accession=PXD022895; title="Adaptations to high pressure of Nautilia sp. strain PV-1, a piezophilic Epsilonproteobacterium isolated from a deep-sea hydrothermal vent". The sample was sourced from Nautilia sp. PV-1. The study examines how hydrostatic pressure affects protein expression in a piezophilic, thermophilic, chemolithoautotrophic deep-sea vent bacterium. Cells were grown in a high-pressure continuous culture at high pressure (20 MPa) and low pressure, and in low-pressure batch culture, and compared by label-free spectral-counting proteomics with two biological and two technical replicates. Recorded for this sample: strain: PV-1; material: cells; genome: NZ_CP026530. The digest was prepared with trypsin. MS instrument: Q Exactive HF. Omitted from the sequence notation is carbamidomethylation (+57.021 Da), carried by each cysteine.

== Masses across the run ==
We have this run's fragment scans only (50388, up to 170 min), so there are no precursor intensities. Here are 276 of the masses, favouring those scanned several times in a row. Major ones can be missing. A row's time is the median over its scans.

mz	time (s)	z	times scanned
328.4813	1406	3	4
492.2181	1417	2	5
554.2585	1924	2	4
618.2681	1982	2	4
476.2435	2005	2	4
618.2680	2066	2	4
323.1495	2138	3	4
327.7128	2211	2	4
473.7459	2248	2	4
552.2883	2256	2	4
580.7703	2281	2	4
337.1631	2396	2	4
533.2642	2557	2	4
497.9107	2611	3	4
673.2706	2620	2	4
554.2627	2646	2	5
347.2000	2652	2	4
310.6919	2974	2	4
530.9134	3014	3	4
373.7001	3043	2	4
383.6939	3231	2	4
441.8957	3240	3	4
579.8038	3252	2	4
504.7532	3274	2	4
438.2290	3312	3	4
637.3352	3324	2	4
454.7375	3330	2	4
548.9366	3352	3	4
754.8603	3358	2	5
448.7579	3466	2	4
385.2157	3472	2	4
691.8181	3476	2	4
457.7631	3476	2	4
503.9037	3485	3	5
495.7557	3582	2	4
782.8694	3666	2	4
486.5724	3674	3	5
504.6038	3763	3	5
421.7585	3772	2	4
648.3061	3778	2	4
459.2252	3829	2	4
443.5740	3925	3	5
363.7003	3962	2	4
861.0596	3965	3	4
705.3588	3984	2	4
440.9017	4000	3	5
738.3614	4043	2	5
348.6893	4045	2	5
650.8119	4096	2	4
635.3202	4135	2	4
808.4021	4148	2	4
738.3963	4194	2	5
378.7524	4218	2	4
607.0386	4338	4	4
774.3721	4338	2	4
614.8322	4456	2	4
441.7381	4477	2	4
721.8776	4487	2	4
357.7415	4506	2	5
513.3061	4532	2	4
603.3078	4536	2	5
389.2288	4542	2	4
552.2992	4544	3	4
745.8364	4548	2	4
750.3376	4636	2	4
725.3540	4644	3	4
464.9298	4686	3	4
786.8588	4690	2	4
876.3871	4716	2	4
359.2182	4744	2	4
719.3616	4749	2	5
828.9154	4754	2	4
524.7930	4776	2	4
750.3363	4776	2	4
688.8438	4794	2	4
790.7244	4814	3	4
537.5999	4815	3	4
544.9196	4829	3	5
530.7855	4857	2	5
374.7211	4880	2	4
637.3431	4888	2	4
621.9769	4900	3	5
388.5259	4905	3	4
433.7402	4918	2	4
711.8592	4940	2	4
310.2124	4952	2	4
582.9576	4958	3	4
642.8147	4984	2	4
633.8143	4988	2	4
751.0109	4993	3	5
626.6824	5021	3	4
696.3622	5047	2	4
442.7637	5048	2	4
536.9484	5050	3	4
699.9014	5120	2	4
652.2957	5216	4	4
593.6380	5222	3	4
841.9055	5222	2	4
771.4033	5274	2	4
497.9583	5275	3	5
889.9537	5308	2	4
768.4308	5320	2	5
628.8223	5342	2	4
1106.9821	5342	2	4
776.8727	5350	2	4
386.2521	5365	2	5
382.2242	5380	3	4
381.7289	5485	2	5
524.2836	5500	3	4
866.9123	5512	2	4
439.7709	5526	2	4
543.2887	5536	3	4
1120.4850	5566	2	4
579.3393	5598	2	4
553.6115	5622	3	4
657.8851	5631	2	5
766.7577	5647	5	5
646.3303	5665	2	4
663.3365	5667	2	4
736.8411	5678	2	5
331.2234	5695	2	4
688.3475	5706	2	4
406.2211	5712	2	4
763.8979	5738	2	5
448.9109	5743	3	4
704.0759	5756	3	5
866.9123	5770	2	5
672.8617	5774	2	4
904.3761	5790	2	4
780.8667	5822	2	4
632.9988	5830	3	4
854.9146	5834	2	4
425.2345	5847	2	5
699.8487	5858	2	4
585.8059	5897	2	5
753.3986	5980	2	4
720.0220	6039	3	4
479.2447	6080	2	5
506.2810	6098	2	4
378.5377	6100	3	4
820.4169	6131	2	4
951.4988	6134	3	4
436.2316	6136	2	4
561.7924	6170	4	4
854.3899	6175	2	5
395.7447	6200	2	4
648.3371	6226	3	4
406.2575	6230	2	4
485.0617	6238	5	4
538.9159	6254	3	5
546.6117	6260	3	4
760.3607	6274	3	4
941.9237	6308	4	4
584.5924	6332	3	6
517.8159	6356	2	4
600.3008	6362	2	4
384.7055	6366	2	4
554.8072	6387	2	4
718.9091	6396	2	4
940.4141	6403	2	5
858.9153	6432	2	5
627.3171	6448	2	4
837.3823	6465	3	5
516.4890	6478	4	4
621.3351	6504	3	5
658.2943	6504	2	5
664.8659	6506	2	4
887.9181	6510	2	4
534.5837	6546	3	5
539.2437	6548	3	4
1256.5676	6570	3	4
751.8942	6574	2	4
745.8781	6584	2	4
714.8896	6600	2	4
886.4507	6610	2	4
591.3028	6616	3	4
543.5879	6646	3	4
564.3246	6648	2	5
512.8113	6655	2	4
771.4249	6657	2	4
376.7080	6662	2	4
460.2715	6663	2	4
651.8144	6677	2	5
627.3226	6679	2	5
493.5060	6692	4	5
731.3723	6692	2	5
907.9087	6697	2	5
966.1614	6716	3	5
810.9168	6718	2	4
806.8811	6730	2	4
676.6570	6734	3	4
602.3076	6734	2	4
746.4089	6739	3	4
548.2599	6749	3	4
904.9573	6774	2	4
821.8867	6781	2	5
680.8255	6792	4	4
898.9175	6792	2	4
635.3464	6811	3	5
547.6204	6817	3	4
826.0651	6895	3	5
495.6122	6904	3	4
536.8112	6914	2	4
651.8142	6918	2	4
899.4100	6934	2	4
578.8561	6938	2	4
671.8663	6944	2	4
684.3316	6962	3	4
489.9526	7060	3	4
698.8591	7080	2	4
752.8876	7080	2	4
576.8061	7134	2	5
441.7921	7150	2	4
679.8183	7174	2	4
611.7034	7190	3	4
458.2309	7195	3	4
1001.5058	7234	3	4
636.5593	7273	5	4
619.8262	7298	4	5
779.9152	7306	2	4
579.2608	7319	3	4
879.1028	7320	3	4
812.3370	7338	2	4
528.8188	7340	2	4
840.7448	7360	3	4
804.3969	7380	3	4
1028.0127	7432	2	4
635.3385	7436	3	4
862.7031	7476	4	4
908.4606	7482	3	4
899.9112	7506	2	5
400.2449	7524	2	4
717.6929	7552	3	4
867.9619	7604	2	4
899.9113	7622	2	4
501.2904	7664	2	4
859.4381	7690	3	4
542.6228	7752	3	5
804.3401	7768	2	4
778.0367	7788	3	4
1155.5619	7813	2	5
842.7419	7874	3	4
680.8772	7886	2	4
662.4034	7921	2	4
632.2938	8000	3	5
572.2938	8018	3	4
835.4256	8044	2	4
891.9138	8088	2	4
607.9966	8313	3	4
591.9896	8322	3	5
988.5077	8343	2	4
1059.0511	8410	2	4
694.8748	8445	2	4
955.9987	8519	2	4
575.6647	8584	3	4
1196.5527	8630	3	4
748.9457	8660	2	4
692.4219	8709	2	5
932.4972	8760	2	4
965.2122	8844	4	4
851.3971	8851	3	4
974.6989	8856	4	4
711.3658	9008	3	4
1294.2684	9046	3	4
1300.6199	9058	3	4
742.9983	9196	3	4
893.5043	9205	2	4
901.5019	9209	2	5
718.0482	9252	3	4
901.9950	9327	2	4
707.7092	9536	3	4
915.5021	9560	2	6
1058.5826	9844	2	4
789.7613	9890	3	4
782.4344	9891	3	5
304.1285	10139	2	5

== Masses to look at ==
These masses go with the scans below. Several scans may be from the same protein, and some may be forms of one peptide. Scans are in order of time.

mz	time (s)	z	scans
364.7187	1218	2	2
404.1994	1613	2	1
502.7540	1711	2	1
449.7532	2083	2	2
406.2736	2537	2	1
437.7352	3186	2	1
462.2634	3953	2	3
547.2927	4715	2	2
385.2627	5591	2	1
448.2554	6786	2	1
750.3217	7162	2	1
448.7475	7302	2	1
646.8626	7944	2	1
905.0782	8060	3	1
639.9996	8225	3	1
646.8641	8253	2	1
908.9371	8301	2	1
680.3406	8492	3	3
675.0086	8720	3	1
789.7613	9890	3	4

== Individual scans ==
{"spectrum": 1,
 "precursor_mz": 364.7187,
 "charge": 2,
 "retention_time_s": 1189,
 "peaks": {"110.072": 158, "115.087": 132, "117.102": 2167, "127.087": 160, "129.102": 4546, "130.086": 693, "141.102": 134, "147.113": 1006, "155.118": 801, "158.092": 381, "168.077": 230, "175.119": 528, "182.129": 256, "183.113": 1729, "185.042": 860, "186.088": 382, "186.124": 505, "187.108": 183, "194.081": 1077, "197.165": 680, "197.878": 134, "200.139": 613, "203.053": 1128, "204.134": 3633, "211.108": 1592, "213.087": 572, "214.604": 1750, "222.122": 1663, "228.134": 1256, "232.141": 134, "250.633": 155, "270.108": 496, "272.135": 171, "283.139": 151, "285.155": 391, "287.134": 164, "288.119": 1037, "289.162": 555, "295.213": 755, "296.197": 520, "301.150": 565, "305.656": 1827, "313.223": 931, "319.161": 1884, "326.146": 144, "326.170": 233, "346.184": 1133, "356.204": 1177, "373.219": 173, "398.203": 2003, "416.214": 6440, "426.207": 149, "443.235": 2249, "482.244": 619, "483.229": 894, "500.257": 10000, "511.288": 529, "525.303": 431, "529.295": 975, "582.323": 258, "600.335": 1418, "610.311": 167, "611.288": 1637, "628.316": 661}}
Annotated peaks: -
Top candidate: no reliable match
Several fragments fit a peptide of similar m/z: VQGPGGGR (2+), giving y1 175.12; b2 228.13; y2 232.14; b3 285.16; y3 289.16; y4 346.18; y5 443.24; y6 500.26; y7 628.32

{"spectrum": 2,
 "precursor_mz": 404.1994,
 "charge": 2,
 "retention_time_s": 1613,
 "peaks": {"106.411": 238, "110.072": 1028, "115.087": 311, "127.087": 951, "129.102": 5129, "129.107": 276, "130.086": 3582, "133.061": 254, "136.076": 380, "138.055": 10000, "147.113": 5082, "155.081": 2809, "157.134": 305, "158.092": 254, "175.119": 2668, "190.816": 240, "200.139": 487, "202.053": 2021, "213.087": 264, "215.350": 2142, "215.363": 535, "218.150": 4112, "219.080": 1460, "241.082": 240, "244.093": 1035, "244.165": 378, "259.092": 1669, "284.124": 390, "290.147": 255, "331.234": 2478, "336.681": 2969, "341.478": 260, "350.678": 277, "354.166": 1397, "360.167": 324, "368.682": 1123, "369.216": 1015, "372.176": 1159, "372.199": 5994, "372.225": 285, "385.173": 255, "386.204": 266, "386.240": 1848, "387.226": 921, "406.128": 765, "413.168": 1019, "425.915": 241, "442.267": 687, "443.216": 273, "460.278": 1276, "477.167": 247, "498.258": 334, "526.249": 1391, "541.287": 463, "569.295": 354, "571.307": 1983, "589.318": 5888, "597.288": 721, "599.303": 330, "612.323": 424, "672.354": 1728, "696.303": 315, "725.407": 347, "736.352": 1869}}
Annotated peaks: y1 147.11; y2 218.15; y3 331.23; y4 460.28; y5 589.32; y6 736.35; y6++ 368.68; b2 219.08; b4 477.17; y1-H2O 129.10; y1-NH3 130.09; y2-H2O 200.14; y4-H2O 442.27; y5-H2O 571.31; y6-CH4SO 672.35; y6-CH4SO++ 336.68; y6-NH3++ 360.17; b2-CH4SO 155.08; b3-CH4SO 284.12; b4-CH4SO 413.17; b5-CH4SO 526.25; b6-CH4SO 597.29; prec-CH4SO++ 372.20; int EEL-H2O 354.17; int EEL 372.18; int M(+15.99)EE 406.13; int EELA 443.22
Top candidate: AM(+15.99)EELAK
Conf.: 99%
Alternative assignments: none in contention
From: Transaldolase (tal, B9LA49, Nautilia profundicola)

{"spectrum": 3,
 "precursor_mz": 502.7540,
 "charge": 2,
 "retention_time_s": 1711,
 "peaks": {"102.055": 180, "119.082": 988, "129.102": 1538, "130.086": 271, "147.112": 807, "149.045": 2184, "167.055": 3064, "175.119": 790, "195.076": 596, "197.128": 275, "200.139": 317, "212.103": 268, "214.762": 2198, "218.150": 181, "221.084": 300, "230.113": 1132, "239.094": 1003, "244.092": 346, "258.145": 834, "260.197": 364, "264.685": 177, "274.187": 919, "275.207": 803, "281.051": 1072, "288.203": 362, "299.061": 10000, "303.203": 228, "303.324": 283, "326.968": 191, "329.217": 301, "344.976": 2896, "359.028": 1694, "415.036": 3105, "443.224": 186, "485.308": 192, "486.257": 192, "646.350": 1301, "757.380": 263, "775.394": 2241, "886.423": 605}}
Annotated peaks: y1 175.12; y2 288.20; y5 646.35; y6 775.39; b2 230.11; y6-H2O 757.38; y7-NH3 886.42; y7-H2O++ 443.22; b2-H2O 212.10; imm. E 102.06
Top candidate: TQETQEIR
Conf.: 75%
Alternative assignments: other, 25%

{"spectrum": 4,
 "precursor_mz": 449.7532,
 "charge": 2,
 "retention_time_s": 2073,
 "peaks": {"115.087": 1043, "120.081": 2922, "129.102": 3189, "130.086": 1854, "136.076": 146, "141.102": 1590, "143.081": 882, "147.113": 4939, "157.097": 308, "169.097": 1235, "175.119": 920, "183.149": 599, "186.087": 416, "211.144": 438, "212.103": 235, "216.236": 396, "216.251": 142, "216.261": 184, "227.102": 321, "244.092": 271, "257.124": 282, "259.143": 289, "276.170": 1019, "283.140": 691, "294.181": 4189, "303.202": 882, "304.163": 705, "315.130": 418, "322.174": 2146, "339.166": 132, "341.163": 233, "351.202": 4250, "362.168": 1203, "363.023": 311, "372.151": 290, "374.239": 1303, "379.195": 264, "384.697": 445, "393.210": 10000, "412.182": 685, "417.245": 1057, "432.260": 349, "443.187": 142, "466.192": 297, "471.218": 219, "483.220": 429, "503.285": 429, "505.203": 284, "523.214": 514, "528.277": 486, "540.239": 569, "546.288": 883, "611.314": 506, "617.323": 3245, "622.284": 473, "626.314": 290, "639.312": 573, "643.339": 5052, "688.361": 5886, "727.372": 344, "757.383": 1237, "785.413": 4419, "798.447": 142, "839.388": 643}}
Annotated peaks: y1 147.11; y3 303.20; y4 374.24; y5 503.29; y6 617.32; y7 688.36; y8 785.41; y8++ 393.21; b2 211.14; y1-H2O 129.10; y1-NH3 130.09; y8-NH3++ 384.70; b4-NH3 379.20; a2 183.15; int PA-CO 141.10; int GV 157.10; int PA 169.10; int AN 186.09; int NE 244.09; int PAN 283.14; int ANE 315.13; int NEAG 372.15; int PANE 412.18; int PANEA 483.22; int PANEAG 540.24
Top candidate: IPANEAGVK
Conf.: 99%
Alternative assignments: none in contention
From: Transaldolase (tal, B9LA49, Nautilia profundicola)

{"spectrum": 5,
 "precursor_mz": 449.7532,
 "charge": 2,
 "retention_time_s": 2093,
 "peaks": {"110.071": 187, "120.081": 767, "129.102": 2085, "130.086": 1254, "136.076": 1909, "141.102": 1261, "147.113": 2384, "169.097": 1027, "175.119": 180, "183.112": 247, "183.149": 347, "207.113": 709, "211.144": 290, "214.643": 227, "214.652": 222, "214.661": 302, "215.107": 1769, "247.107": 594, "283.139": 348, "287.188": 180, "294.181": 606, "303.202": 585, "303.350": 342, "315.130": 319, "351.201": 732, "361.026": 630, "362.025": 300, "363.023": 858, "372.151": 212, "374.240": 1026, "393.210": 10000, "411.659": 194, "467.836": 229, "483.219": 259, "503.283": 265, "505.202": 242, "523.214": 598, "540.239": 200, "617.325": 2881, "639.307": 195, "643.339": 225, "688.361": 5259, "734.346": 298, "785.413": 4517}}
The same precursor as scan 4 and at about the same time. Recurring here: scan 4's y1, y3, y4, y5, y6, y7, y8 and y8++.
Annotated peaks: y1 147.11; y3 303.20; y4 374.24; y5 503.28; y6 617.33; y7 688.36; y8 785.41; y8++ 393.21; b2 211.14; y1-H2O 129.10; y1-NH3 130.09; a2 183.15; int PA-CO 141.10; int PA 169.10; int PAN 283.14; int ANE 315.13; int NEAG 372.15; int PANEA 483.22; int PANEAG 540.24
Top candidate: IPANEAGVK
Conf.: 99%
Alternative assignments: none in contention
From: Transaldolase (tal, B9LA49, Nautilia profundicola)

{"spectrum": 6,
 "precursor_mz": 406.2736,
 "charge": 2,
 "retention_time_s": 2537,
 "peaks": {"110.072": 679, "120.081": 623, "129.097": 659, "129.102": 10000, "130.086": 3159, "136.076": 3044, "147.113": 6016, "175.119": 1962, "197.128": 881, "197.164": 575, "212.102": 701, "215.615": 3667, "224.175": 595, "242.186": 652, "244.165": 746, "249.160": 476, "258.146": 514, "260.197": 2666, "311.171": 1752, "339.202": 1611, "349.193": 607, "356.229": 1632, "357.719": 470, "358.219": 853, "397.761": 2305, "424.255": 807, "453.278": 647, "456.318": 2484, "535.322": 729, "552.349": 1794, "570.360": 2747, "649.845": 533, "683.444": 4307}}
Annotated peaks: y1 147.11; y2 260.20; y4 456.32; y5 570.36; y6 683.44; b2 242.19; b3 356.23; b4 453.28; b5 552.35; y1-H2O 129.10; y1-NH3 130.09; b2-H2O 224.18; b3-NH3 339.20; b5-NH3 535.32; prec-NH3++ 397.76; int PV 197.13; int NP 212.10; int NPV 311.17; int LNPV 424.26
Top candidate: KLNPVLK
Conf.: 99%
Alternative assignments: none in contention
From: Transaldolase (tal, B9LA49, Nautilia profundicola)

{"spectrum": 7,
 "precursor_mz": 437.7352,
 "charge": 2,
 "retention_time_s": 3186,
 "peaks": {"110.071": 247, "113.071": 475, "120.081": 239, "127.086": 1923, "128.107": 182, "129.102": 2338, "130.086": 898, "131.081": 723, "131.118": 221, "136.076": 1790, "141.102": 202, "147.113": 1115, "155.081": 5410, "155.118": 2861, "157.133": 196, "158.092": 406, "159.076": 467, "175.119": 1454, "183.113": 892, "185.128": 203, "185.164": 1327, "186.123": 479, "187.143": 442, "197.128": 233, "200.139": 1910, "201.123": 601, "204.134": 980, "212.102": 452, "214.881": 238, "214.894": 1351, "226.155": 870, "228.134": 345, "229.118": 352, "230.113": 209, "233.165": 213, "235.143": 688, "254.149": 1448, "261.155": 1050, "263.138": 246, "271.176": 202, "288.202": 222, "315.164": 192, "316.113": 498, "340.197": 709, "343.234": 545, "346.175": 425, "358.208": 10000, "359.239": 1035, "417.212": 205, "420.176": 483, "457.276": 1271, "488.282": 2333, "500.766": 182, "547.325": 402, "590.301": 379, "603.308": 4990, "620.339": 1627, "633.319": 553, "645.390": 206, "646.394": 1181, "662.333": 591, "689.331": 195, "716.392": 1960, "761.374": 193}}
Annotated peaks: y1 175.12; y2 288.20; y3 359.24; y4 488.28; y5 603.31; y6 716.39; b2 159.08; y1-NH3 158.09; y2-NH3 271.18; b3-H2O 254.15; a2 131.08; int DEA 316.11
Top candidate: GTIDEALR
Conf.: 95%
Alternative assignments: none in contention
From: Transaldolase (tal, B9LA49, Nautilia profundicola)

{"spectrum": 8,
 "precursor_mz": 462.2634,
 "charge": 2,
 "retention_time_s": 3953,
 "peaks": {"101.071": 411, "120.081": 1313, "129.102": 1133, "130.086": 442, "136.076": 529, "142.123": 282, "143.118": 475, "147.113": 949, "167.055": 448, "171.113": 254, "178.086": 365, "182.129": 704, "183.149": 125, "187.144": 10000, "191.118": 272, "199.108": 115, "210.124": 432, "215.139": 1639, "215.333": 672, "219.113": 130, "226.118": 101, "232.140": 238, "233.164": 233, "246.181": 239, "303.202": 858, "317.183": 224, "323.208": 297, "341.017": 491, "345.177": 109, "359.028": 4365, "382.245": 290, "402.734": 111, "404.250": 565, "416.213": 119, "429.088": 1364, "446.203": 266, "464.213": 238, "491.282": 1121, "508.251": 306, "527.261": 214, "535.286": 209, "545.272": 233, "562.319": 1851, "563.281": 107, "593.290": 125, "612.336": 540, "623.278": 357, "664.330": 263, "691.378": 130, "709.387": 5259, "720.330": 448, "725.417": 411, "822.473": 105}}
Annotated peaks: y1 147.11; y2 246.18; y3 303.20; y4 404.25; y5 491.28; y6 562.32; y7 709.39; y8 822.47; b2 215.14; y1-H2O 129.10; y1-NH3 130.09; y7-H2O 691.38; y8-H2O++ 402.73; a2 187.14; int FA-CO 191.12; int FA 219.11; int STGV 345.18; imm. F 120.08
Top candidate: TLFASTGVK
Conf.: 99%
Alternative assignments: none in contention
From: Transaldolase (tal, B9LA49, Nautilia profundicola)

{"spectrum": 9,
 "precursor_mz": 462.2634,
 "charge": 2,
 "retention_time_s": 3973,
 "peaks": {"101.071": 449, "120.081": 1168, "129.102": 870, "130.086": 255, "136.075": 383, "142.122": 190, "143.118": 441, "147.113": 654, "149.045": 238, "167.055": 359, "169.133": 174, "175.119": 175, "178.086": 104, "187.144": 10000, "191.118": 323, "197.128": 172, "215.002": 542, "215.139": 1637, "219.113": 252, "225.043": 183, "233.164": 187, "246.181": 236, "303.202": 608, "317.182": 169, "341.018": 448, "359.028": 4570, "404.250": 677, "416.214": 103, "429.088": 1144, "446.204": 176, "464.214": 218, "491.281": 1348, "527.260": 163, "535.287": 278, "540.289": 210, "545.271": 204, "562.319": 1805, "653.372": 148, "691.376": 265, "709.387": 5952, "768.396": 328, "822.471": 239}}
Same precursor as scan 8 and at about the same time. Shared peaks include that scan's y1, y2, y3, y4, y5, y6, y7 and y8.
Annotated peaks: y1 147.11; y2 246.18; y3 303.20; y4 404.25; y5 491.28; y6 562.32; y7 709.39; y8 822.47; b2 215.14; y1-H2O 129.10; y1-NH3 130.09; y7-H2O 691.38; b2-H2O 197.13; a2 187.14; int FA-CO 191.12; int FA 219.11; imm. F 120.08
Top candidate: TLFASTGVK
Conf.: 99%
Alternative assignments: none in contention
From: Transaldolase (tal, B9LA49, Nautilia profundicola)

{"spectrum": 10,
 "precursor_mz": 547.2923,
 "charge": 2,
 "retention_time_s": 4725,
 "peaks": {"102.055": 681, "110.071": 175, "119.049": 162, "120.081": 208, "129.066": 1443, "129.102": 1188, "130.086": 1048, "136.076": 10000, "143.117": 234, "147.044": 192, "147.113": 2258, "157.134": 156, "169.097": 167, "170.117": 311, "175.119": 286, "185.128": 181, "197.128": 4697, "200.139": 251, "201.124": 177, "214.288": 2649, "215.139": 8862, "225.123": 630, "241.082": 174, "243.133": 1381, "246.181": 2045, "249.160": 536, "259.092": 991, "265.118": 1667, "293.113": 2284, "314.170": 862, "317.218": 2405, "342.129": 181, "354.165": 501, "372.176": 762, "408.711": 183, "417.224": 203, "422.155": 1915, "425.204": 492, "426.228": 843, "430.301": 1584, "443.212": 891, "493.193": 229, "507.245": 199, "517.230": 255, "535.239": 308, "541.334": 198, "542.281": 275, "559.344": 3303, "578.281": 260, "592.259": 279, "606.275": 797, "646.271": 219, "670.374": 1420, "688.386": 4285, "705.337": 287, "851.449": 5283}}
Annotated peaks: y1 147.11; y2 246.18; y3 317.22; y4 430.30; y5 559.34; y6 688.39; y7 851.45; y7++ 426.23; b2 243.13; b4 535.24; y1-H2O 129.10; y1-NH3 130.09; y5-H2O 541.33; y6-H2O 670.37; y7-H2O++ 417.22; b2-H2O 225.12; b4-H2O 517.23; b5-H2O 646.27; a1 102.06; a2 215.14; a4 507.25; int IA-CO 157.13; int IA 185.13; int EE-H2O 241.08; int EE 259.09; int YE-CO 265.12; int YE 293.11; int EIA 314.17; int EEI-H2O 354.17; int EEI 372.18; int YEE 422.16; int EEIA 443.21; imm. Y 136.08
Top candidate: EIYEEIAVK
Conf.: 99%
Alternative assignments: none in contention
From: Transaldolase (tal, B9LA49, Nautilia profundicola)

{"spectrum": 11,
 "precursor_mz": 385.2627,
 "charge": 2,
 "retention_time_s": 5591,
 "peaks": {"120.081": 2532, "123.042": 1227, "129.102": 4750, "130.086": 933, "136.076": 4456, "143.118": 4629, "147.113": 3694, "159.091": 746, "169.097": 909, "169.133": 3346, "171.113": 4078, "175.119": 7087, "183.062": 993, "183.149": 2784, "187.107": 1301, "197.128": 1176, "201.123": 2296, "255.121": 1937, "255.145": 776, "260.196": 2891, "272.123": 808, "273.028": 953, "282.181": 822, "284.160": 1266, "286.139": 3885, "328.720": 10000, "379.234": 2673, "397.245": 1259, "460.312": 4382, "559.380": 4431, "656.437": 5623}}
Annotated peaks: y1 147.11; y2 260.20; y4 460.31; y5 559.38; y6 656.44; y6++ 328.72; b4 397.25; y1-H2O 129.10; y1-NH3 130.09; b4-H2O 379.23; a2 183.15; int VS-H2O 169.10; int PV-CO 169.13; int VS 187.11; int PV 197.13; int SI 201.12; int PVS 284.16
Top candidate: LPVSILK
Conf.: 95%
Alternative assignments: none in contention
From: Ggdef family protein (NAMH_0275, B9L7U1, Nautilia profundicola)

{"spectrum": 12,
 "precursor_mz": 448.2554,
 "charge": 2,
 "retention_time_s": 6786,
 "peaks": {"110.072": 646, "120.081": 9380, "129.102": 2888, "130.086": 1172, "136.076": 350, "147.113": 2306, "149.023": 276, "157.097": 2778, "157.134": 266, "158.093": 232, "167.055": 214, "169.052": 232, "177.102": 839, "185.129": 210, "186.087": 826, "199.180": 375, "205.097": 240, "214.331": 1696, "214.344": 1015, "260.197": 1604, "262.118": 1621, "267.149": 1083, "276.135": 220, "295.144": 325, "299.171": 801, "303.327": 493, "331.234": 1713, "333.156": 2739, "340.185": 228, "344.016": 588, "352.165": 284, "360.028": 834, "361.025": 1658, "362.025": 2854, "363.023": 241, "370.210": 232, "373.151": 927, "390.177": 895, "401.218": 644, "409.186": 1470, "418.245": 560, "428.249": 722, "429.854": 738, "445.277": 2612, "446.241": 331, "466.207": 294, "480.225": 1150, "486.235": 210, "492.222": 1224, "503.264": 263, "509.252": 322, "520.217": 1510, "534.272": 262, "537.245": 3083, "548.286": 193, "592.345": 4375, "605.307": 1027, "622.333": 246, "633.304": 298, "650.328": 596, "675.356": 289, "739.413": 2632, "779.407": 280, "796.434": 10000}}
Annotated peaks: y1 147.11; y2 260.20; y3 331.23; y4 445.28; y5 592.35; y6 739.41; y6++ 370.21; y7 796.43; b2 157.10; y1-NH3 130.09; y4-NH3 428.25; y7-NH3 779.41; a2 129.10; int AI-CO 157.13; int NA-CO 158.09; int GF-CO 177.10; int AI 185.13; int NA 186.09; int GF 205.10; int FN 262.12; int FF-CO 267.15; int FF 295.14; int NAI 299.17; int FNA 333.16; int GFF 352.17; int FFN 409.19; int FNAI 446.24; int GFFN 466.21; int FFNA 480.23; imm. F 120.08
Top candidate: VGFFNAIK
Conf.: 99%
Alternative assignments: none in contention
From: Transaldolase (tal, B9LA49, Nautilia profundicola)

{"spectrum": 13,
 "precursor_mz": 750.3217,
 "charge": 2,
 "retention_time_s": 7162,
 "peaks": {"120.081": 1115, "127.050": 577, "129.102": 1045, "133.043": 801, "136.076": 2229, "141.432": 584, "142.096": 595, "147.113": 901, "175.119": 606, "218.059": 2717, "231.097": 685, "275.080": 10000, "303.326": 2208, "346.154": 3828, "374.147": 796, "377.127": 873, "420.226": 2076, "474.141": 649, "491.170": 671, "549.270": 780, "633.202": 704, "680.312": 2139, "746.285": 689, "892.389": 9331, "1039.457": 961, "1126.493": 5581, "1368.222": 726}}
Annotated peaks: -
Top candidate: unidentified

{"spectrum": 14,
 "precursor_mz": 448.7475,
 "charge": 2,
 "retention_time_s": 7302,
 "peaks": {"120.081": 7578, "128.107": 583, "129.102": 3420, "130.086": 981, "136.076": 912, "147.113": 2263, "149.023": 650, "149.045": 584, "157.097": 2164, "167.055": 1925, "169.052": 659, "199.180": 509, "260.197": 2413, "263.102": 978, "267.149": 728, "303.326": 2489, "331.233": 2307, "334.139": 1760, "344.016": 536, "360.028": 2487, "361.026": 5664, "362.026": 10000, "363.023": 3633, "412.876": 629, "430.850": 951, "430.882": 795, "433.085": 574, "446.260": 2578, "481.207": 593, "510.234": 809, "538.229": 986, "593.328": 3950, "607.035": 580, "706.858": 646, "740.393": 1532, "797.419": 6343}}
Compared with scan 12, this peptide measures about 0.98 Da heavier. Shared peaks include that scan's b2, y1, y2 and y3. Shifted by that mass: that scan's y4 to 446.26, y5 to 593.33, y6 to 740.39, y7 to 797.42.
Annotated peaks: y1 147.11; y2 260.20; y3 331.23; y4 446.26; y5 593.33; y6 740.39; y7 797.42; b2 157.10; y1-NH3 130.09; a2 129.10; int FN(+0.98) 263.10; int FN(+0.98)A 334.14; int FFN(+0.98)A 481.21; imm. F 120.08
Top candidate: VGFFN(+0.98)AIK
Conf.: 99%
Alternative assignments: none in contention
From: Transaldolase (tal, B9LA49, Nautilia profundicola)

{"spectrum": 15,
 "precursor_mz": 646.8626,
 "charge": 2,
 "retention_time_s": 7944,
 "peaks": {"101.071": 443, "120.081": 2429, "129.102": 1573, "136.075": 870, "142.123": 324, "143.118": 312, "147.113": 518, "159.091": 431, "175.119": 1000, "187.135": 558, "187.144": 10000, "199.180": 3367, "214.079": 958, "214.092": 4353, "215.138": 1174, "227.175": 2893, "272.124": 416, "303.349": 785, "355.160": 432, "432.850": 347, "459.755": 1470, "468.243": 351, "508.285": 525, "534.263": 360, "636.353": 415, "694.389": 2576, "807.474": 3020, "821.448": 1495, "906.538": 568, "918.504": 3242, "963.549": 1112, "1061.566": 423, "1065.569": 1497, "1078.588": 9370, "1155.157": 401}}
Annotated peaks: y1 175.12; y4 508.29; y6 694.39; y7 807.47; y8 906.54; y9 963.55; y10 1078.59; b2 215.14; y10-NH3 1061.57; b5-H2O 468.24; a2 187.14; int DGV 272.12; imm. F 120.08
Top candidate: TIDGVISVFVSR
Conf.: 99%
Alternative assignments: none in contention
From: Transaldolase (tal, B9LA49, Nautilia profundicola)

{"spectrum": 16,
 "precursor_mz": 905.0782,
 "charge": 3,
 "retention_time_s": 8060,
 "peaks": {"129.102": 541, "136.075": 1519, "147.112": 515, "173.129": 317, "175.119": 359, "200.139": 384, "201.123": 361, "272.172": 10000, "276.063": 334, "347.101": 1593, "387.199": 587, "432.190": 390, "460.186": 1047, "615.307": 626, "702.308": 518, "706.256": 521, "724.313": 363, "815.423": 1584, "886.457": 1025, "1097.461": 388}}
Annotated peaks: y1 175.12; y2 272.17; y3 387.20; y5 615.31; y7 815.42; y8 886.46; b3 347.10; b4 460.19; b6 702.31; a4 432.19; int SI-CO 173.13; int SI 201.12; int CD 276.06; imm. Y 136.08
Top candidate: ACDILEPLYDEGNDGYASIEVDPR selected as M+2
Conf.: 90%
Alternative assignments: none in contention
From: Transaldolase (tal, B9LA49, Nautilia profundicola)

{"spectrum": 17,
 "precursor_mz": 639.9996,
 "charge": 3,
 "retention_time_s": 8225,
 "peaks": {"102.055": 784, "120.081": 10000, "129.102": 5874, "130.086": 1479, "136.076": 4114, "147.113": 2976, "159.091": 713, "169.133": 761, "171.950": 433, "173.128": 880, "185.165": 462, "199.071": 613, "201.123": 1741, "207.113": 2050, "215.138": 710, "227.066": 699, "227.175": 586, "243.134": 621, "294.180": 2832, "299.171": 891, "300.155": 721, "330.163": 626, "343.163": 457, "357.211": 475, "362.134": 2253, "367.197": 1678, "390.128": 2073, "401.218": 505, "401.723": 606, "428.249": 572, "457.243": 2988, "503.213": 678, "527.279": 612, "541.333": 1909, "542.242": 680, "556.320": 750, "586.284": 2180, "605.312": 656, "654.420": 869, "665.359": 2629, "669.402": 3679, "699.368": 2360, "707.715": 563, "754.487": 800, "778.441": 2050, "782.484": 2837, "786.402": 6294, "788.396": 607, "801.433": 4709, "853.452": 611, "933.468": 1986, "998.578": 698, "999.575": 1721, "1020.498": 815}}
Annotated peaks: -
Top candidate: no reliable match

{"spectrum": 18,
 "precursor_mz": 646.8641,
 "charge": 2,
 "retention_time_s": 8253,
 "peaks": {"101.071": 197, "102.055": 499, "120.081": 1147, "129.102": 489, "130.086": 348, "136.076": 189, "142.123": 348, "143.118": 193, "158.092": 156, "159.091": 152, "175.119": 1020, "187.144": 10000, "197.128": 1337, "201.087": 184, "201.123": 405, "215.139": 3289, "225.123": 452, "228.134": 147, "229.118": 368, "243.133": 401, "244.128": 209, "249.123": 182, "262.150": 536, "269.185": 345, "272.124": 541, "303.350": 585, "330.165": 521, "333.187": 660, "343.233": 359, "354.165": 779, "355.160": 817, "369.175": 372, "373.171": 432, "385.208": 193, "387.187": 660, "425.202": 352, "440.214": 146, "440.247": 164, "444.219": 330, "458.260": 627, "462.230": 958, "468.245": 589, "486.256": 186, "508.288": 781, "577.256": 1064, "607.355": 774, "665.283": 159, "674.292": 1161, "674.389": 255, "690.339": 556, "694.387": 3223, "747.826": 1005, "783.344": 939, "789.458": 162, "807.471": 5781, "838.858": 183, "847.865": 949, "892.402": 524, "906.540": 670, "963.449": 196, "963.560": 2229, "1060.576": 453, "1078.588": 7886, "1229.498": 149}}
Same precursor as scan 15, but 5 min later. The peaks in common include that scan's b2, y1, y4, y6, y7, y8, y9 and y10.
Annotated peaks: y1 175.12; y2 262.15; y4 508.29; y5 607.36; y6 694.39; y7 807.47; y8 906.54; y9 963.56; y10 1078.59; b2 215.14; b3 330.17; b4 387.19; b5 486.26; y1-NH3 158.09; y7-H2O 789.46; y10-H2O 1060.58; b2-H2O 197.13; b4-H2O 369.18; b5-H2O 468.25; a2 187.14; a5 458.26; int IS 201.12; int ID 229.12; int DGV 272.12; int IDGV 385.21; imm. F 120.08
Top candidate: TIDGVISVFVSR
Conf.: 99%
Alternative assignments: none in contention
From: Transaldolase (tal, B9LA49, Nautilia profundicola)

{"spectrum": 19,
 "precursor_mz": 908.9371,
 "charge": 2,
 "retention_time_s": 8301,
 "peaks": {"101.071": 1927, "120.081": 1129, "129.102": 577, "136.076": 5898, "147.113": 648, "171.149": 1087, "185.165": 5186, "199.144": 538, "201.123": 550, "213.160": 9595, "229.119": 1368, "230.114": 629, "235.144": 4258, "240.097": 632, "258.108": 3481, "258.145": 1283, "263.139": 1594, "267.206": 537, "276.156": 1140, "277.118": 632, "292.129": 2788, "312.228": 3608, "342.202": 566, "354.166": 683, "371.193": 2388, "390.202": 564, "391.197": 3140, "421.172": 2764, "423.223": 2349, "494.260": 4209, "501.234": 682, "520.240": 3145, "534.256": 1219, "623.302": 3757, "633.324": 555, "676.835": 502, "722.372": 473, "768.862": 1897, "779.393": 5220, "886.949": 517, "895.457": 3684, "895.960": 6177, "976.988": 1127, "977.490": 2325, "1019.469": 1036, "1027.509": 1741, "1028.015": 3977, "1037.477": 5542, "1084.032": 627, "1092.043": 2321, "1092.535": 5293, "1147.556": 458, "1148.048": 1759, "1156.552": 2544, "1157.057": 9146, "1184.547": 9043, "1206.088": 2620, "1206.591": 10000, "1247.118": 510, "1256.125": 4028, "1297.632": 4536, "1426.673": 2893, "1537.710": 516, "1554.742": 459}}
Annotated peaks: -
Top candidate: none found

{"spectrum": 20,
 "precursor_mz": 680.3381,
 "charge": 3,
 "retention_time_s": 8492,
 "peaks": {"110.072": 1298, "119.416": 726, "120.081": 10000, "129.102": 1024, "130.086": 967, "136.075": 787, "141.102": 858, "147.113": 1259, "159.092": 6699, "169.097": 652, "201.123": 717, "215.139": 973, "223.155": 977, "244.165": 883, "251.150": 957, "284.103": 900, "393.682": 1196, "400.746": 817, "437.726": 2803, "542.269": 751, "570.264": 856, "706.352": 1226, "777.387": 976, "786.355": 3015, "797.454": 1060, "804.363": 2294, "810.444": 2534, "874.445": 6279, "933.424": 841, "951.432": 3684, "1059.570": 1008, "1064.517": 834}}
Annotated peaks: y1 147.11; y6 706.35; y7 777.39; y8 874.45; y8++ 437.73; b2 251.15; b5 570.26; b7 804.36; b8 951.43; b9 1064.52; y1-H2O 129.10; y1-NH3 130.09; y8-CH4SO 810.44; b7-H2O 786.36; b7-H2O++ 393.68; b8-H2O 933.42; a2 223.16; a5 542.27; int PA-CO 141.10; int PA 169.10; int LT 215.14; imm. H 110.07; imm. F 120.08
Top candidate: HIDGFFSFLTPAGINM(+15.99)QK
Conf.: 99%
Alternative assignments: none in contention
From: Transaldolase (tal, B9LA49, Nautilia profundicola)

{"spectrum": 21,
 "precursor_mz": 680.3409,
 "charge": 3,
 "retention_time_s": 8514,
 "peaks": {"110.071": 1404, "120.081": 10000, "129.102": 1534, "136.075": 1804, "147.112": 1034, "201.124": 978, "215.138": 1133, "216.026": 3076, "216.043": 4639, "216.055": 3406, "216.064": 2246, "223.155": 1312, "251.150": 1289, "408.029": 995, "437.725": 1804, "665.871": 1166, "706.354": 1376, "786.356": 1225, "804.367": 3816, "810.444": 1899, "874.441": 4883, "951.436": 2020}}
Same precursor as scan 20 and at about the same time. Shared peaks include scan 20's b2, b7, b8, y1, y6, y8 and y8++.
Annotated peaks: y1 147.11; y6 706.35; y8 874.44; y8++ 437.73; b2 251.15; b7 804.37; b8 951.44; y1-H2O 129.10; y8-CH4SO 810.44; b7-H2O 786.36; a2 223.16; int LT 215.14; imm. H 110.07; imm. F 120.08
Top candidate: HIDGFFSFLTPAGINM(+15.99)QK
Conf.: 90%
Alternative assignments: none in contention
From: Transaldolase (tal, B9LA49, Nautilia profundicola)

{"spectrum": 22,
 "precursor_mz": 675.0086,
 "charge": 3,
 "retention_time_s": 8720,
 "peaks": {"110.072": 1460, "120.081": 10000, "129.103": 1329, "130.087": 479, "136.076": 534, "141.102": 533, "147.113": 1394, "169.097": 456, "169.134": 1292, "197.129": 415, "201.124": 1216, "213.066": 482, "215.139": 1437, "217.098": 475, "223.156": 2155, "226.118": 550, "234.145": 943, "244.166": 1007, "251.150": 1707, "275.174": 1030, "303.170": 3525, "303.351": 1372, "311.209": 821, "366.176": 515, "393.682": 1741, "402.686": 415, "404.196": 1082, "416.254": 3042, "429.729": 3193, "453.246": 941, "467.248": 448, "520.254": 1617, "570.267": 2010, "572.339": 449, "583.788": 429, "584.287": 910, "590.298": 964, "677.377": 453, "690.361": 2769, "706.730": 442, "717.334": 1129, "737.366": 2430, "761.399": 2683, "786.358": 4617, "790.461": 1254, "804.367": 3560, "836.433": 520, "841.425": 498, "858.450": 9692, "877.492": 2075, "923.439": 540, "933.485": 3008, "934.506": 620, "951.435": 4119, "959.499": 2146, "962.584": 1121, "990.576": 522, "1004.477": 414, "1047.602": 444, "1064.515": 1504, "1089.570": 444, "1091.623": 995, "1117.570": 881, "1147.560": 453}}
Relative to scan 20, the neutral mass is about 15.99 Da lighter. The peaks in common include scan 20's b2, b5, b7, b8, b9 and y1. Shifted by that mass, divided by the ion's charge: that scan's y6 to 690.36, y7 to 761.40, y8 to 858.45, y8++ to 429.73.
Annotated peaks: y1 147.11; y2 275.17; y4 520.25; y6 690.36; y7 761.40; y8 858.45; y8++ 429.73; y9 959.50; b2 251.15; b3 366.18; b5 570.27; b6 717.33; b7 804.37; b7++ 402.69; b8 951.44; b9 1064.52; y1-H2O 129.10; y1-NH3 130.09; y8-NH3 841.43; b7-H2O 786.36; b7-H2O++ 393.68; b10-H2O 1147.56; a2 223.16; a8 923.44; int PA-CO 141.10; int PA 169.10; int LT-H2O 197.13; int LT 215.14; int PAG 226.12; int PAGIN 453.25; int PAGINM 584.29; imm. H 110.07; imm. F 120.08
Top candidate: HIDGFFSFLTPAGINMQK
Conf.: 99%
Alternative assignments: none in contention
From: Transaldolase (tal, B9LA49, Nautilia profundicola)
Further peaks fit a co-eluting peptide: FRLPYISITPVFSVCPK (3+), giving y2 244.17; y3 404.20; y5 590.30; b5 677.38; y6 737.37; b6 790.46; y7 836.43; b7 877.49; y8 933.49; b8 990.58; b9 1091.62

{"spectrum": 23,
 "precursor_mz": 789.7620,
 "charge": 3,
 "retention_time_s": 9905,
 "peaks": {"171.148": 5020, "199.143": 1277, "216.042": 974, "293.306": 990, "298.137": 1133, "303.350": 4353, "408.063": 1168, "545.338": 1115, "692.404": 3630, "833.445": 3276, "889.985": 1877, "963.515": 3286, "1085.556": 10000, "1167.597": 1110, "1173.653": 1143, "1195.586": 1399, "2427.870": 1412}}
Annotated peaks: -
Top candidate: no confident match

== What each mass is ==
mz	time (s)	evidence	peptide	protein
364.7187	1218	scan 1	no label	-
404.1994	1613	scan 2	AM(+15.99)EELAK	tal
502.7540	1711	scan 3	TQETQEIR (uncertain)	-
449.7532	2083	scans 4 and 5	IPANEAGVK	tal
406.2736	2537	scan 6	KLNPVLK	tal
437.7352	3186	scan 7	GTIDEALR	tal
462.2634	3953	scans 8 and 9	TLFASTGVK	tal
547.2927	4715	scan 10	EIYEEIAVK	tal
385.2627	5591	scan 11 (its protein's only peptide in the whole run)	LPVSILK	Ggdef family protein (B9L7U1) (rests on one peptide)
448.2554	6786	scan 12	VGFFNAIK	tal
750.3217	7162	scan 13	no label	-
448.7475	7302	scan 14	VGFFN(+0.98)AIK	tal
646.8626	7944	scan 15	TIDGVISVFVSR	tal
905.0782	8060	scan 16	ACDILEPLYDEGNDGYASIEVDPR selected as M+2	tal
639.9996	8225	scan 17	no label	-
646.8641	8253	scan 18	TIDGVISVFVSR	tal
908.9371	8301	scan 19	no label	-
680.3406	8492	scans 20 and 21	HIDGFFSFLTPAGINM(+15.99)QK	tal
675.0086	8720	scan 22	HIDGFFSFLTPAGINMQK	tal
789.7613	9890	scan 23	no label	-

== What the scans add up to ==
- Scans 2, 4, 5, 6, 7, 8, 9, 10, 12, 14, 15, 16, 18, 20, 21 and 22: 10 peptides of Transaldolase (tal, B9LA49, Nautilia profundicola). These scans cover residues 61-69, 74-97, 104-111, 125-140, 169-180, 184-190, 199-206, 221-229 and 274-291 of its 317 residues.